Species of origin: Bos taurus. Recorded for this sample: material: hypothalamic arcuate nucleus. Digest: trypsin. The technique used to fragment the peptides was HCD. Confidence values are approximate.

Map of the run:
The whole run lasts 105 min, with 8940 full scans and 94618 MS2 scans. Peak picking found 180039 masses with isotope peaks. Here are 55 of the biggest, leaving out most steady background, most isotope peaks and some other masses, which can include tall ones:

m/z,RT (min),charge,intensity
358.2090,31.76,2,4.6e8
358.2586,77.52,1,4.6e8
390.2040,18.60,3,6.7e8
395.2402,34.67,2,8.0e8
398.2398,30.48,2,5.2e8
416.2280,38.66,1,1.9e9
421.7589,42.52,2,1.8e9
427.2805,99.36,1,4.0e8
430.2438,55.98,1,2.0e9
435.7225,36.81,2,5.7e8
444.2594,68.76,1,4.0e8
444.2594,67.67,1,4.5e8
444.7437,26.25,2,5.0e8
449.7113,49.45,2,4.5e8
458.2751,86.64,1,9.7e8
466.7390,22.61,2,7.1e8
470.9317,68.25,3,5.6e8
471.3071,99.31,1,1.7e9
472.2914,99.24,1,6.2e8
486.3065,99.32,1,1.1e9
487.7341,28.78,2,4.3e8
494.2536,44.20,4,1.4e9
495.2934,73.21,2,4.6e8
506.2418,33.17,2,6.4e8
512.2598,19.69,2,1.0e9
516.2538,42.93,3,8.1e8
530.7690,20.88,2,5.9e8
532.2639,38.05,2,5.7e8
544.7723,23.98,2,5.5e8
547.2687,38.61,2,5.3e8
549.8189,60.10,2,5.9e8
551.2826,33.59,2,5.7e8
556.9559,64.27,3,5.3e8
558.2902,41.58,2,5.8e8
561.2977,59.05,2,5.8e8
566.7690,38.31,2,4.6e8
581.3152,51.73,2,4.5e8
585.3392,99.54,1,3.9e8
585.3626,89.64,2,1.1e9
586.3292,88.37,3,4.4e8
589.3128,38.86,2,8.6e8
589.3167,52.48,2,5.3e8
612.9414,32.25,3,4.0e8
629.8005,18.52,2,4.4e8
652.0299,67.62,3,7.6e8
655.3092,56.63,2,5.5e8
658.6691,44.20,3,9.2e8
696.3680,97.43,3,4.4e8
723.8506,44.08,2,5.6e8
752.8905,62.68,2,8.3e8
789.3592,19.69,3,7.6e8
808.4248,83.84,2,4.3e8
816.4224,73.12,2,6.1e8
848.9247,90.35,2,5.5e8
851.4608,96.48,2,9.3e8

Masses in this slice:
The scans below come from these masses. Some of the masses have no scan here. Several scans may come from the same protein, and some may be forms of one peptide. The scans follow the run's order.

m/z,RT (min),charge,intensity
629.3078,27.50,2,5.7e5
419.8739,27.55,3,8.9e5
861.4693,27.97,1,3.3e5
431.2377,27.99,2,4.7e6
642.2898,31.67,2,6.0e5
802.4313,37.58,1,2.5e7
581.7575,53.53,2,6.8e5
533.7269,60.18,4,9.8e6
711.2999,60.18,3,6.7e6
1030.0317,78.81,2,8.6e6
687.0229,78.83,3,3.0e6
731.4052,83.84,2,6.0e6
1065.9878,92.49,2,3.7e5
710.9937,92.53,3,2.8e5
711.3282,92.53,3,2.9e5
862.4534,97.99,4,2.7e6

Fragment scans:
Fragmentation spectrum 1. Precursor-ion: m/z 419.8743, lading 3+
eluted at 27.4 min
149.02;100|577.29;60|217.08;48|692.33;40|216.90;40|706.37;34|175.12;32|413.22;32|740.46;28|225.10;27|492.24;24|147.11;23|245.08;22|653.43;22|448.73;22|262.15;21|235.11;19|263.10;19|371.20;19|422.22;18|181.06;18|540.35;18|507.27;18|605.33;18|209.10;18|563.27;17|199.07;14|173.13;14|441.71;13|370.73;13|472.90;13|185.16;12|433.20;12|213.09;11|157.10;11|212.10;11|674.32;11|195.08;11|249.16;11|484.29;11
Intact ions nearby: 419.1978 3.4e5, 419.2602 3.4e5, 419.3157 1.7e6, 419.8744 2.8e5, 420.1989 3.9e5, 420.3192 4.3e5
Shortlist:
  DEVAHTLTESR 99%
Ions assigned: {"217.08": "a2", "706.37": "y6", "175.12": "y1", "413.22": "y7-H2O++", "492.24": "y4", "245.08": "b2", "448.73": "y8-H2O++", "262.15": "y2", "422.22": "y7++", "507.27": "y9++", "605.33": "y5"}

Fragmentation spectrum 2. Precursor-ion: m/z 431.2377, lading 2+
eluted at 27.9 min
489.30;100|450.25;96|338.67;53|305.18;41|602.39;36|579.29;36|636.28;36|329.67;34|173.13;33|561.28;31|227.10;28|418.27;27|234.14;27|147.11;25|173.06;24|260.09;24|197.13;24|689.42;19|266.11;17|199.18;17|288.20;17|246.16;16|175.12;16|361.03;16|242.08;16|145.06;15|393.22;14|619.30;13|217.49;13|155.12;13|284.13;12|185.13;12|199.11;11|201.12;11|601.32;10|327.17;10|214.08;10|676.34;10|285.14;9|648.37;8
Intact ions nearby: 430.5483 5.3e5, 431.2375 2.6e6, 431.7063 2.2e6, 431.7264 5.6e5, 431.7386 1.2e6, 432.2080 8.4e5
Shortlist:
  DGSIAIASK 99%
Ions assigned: {"489.30": "y5", "305.18": "y3", "602.39": "y6", "418.27": "y4", "234.14": "y2", "147.11": "y1", "173.06": "b2", "260.09": "b3", "689.42": "y7", "242.08": "b3-H2O", "145.06": "a2", "201.12": "y4-NH3++"}

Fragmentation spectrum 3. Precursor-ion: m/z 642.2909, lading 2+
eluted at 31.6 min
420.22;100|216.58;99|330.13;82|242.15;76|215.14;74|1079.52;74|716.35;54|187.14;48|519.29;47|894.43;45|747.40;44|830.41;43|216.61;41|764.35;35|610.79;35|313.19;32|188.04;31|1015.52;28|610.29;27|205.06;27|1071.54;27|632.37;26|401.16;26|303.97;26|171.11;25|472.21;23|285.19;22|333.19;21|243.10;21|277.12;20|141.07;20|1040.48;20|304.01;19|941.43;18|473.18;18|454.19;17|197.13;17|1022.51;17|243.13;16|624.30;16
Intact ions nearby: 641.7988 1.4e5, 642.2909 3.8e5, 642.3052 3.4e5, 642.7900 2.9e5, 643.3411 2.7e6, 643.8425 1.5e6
Shortlist:
  GM(ox)GGAM(ox)DLVSSAR 99%
Ions assigned: {"420.22": "y4", "1079.52": "y11", "519.29": "y5", "894.43": "y8", "747.40": "y7", "610.79": "p-CH4SO++ M+1", "1015.52": "y11-CH4SO", "610.29": "p-CH4SO++", "205.06": "b2", "632.37": "y6", "333.19": "y3", "141.07": "b2-CH4SO"}

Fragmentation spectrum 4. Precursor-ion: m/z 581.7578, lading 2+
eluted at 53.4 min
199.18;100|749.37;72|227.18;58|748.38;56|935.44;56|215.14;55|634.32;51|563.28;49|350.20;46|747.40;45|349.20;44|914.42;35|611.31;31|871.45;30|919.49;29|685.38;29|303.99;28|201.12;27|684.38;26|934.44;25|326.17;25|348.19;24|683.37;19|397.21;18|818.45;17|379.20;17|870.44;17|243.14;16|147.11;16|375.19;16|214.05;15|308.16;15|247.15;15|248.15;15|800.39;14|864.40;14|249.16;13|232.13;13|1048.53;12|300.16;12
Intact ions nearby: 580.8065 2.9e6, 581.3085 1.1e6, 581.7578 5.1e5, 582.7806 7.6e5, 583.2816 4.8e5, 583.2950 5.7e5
Shortlist:
  TM(ox)NDFDYLK 90%
Ions assigned: {"914.42": "y7", "147.11": "y1", "800.39": "y6"}
Probable co-eluting peptide: EITALAPSTMK, 2+, precursor 581.31. Ions: b2 243.14, y5 563.28, y6 634.32, y8 818.45, y9 919.49

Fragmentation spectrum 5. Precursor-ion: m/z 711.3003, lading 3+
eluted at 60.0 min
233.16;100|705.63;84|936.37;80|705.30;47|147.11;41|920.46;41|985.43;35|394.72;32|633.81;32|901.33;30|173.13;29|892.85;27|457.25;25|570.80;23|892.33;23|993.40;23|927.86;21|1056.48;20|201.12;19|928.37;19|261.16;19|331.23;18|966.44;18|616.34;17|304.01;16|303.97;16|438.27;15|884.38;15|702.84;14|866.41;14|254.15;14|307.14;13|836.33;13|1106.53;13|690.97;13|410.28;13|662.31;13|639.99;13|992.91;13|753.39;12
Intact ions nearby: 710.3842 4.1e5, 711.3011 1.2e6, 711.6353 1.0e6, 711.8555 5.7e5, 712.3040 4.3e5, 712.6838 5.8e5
Shortlist:
  FLSNSTEHQC(cam)MQEFMDK 90%
Ions assigned: {"233.16": "a2", "705.63": "p-NH3+++", "936.37": "y15++", "705.30": "p-H2O+++", "147.11": "y1", "173.13": "int. LS-CO", "892.85": "y14++", "993.40": "b16++", "927.86": "y15-NH3++", "201.12": "int. LS", "261.16": "b2", "992.91": "y16++"}

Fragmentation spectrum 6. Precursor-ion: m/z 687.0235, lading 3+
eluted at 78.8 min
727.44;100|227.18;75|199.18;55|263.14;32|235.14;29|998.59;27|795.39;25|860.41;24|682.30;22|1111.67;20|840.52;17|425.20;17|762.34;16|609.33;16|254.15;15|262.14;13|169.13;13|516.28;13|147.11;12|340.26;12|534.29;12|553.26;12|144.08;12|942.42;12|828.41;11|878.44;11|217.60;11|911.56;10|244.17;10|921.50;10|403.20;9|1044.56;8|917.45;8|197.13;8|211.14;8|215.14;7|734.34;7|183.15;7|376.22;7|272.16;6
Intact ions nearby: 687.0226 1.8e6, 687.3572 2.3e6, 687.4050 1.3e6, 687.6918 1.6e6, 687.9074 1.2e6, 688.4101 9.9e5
Shortlist:
  LILPVGPAGGNQM(ox)LEQYDK 99%
Ions assigned: {"227.18": "b2", "199.18": "a2", "795.39": "y6", "860.41": "y16++", "682.30": "y5", "425.20": "y3", "762.34": "y14++", "254.15": "int. PVG", "262.14": "y2", "169.13": "int. PV-CO", "147.11": "y1", "340.26": "b3", "553.26": "y4", "942.42": "y7", "828.41": "y16-CH4SO++", "197.13": "int. PV", "211.14": "int. LP", "183.15": "int. LP-CO"}
Probable co-eluting peptide: YVISAIPPTLTAK, 2+, precursor 687.41. Ions: b2 263.14, b3 376.22, b5 534.29, y7 727.44, y8 840.52, y9 911.56, y10 998.59, y11 1111.67

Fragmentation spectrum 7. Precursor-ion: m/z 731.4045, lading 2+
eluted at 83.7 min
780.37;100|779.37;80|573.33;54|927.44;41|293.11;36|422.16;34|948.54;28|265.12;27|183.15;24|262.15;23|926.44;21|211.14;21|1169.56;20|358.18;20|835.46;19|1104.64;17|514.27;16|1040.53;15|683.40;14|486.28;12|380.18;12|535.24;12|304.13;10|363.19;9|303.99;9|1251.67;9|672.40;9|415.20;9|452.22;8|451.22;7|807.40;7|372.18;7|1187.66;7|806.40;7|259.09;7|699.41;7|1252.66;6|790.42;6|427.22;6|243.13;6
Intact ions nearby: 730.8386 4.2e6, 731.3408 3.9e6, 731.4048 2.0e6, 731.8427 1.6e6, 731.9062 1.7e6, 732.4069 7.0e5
Shortlist:
  PLM(ox)GVIYVPLTDK 99%
Ions assigned: {"573.33": "y5", "948.54": "y8", "183.15": "a2", "211.14": "b2", "358.18": "b3", "835.46": "y7", "1104.64": "y10", "514.27": "b5", "486.28": "a5", "304.13": "int. M(ox)GV", "363.19": "y3", "1251.67": "y11", "672.40": "y6", "415.20": "b4", "1187.66": "y11-CH4SO", "699.41": "p-CH4SO++", "790.42": "b7", "427.22": "int. PLTD"}

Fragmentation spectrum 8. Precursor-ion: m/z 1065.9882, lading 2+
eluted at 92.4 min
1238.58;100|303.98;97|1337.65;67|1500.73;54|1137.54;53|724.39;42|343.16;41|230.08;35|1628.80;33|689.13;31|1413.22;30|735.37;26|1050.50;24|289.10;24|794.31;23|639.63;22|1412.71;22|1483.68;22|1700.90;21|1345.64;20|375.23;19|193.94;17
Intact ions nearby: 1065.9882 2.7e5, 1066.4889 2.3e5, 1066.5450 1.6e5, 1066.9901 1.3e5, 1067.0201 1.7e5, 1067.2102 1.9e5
Shortlist:
  NDLC(cam)QYVTSSDLTQMLDK 99%
Ions assigned: {"1238.58": "y11", "1337.65": "y12", "1500.73": "y13", "1137.54": "y10", "343.16": "b3", "230.08": "b2", "1628.80": "y14", "735.37": "y6", "1050.50": "y9", "289.10": "int. C(cam)Q", "794.31": "b6", "1483.68": "y13-NH3", "375.23": "y3"}

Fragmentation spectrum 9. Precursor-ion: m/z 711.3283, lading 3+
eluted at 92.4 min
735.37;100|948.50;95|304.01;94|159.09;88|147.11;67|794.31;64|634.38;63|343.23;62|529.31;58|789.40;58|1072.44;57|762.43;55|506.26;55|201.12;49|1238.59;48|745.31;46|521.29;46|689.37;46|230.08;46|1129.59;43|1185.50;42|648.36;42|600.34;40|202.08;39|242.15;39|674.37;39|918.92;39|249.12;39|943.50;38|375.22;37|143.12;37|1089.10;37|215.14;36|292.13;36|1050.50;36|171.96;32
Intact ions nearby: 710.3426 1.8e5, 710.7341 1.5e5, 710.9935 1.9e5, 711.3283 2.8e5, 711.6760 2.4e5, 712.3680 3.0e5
Shortlist:
  NDLC(cam)QYVTSSDLTQMLDK isolated at M+1 90%
Ions assigned: {"735.37": "y6", "147.11": "y1", "794.31": "b6", "506.26": "y4", "1238.59": "y11", "230.08": "b2", "202.08": "a2", "375.22": "y3", "1050.50": "y9"}

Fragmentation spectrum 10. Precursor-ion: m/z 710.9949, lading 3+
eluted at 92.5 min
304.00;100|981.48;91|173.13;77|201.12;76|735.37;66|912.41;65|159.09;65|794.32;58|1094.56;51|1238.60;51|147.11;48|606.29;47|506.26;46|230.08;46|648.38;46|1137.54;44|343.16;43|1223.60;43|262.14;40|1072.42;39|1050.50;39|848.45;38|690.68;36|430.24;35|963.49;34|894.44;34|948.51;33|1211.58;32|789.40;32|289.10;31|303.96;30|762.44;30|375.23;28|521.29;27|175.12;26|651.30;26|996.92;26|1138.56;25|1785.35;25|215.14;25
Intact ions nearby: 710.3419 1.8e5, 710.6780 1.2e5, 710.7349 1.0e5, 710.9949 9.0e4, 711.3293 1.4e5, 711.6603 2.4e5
The same neutral mass as scan 8, at another charge and at about the same time. The peaks in common include that scan's b2, b3, b6, y3, y6, y9, y10 and y11.
Shortlist:
  NDLC(cam)QYVTSSDLTQMLDK 99%
Ions assigned: {"735.37": "y6", "794.32": "b6", "1238.60": "y11", "147.11": "y1", "506.26": "y4", "230.08": "b2", "1137.54": "y10", "343.16": "b3", "262.14": "y2", "1050.50": "y9", "848.45": "y7", "963.49": "y8", "375.23": "y3"}

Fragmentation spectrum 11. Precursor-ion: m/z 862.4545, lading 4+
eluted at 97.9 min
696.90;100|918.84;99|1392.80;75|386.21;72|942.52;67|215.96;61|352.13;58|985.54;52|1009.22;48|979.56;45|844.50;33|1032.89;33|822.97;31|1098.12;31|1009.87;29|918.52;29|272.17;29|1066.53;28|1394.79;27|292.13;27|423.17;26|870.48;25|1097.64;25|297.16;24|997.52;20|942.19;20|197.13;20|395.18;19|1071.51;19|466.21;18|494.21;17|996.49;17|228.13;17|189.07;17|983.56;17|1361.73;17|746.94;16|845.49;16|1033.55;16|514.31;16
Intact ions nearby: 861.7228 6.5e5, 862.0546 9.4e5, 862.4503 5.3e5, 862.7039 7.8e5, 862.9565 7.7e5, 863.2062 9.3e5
Shortlist:
  MGYAAEAPYDAIHVGAAAPVVPQALIDQLKPGGR 90%
Ions assigned: {"696.90": "y13++", "1392.80": "y13", "386.21": "y4", "352.13": "b3", "979.56": "y20++", "844.50": "y16++", "918.52": "y27+++", "292.13": "int. GYA", "423.17": "b4", "870.48": "y8", "297.16": "int. PQA", "942.19": "y28+++", "197.13": "int. PV", "395.18": "a4", "466.21": "a5", "494.21": "b5", "228.13": "int. VGA", "189.07": "b2", "983.56": "y9", "514.31": "y5"}

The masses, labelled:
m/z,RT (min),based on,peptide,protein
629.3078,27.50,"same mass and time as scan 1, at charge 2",DEVAHTLTESR,AKT3
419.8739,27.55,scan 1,DEVAHTLTESR,AKT3
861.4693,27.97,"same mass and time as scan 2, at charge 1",DGSIAIASK,OXCT1
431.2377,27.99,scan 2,DGSIAIASK,OXCT1
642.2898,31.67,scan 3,GM(ox)GGAM(ox)DLVSSAR,OXCT1
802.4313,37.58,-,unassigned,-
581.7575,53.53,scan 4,TM(ox)NDFDYLK,AKT3
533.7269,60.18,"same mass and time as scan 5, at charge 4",FLSNSTEHQC(cam)MQEFMDK,HNMT
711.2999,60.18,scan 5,FLSNSTEHQC(cam)MQEFMDK,HNMT
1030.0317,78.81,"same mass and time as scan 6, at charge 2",LILPVGPAGGNQM(ox)LEQYDK,PCMT1
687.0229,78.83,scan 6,LILPVGPAGGNQM(ox)LEQYDK,PCMT1
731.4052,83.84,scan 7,PLM(ox)GVIYVPLTDK,PCMT1
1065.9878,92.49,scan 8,NDLC(cam)QYVTSSDLTQMLDK,HNMT
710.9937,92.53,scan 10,NDLC(cam)QYVTSSDLTQMLDK,HNMT
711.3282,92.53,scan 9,NDLC(cam)QYVTSSDLTQMLDK isolated at M+1,HNMT
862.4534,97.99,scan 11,MGYAAEAPYDAIHVGAAAPVVPQALIDQLKPGGR,PCMT1

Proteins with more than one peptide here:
- Scans 1 and 4: 2 peptides of non-specific serine/threonine protein kinase (AKT3, A0AAA9SCB5). These scans cover residues 144-152 and 188-198 of its 513 residues.
- Scans 2 and 3: 2 peptides of Succinyl-CoA:3-ketoacid-coenzyme A transferase (OXCT1, Q24JZ7). These scans cover residues 177-185 and 422-434 of its 520 residues.
- Scans 5, 8, 9 and 10: 2 peptides of Histamine N-methyltransferase (HNMT, Q58DV7). These scans cover residues 22-38 and 193-210 of its 292 residues.
- Scans 6, 7 and 11: 3 peptides of Protein-L-isoaspartate(D-aspartate) O-methyltransferase (PCMT1, P15246). These scans cover residues 145-197 and 207-219 of its 227 residues.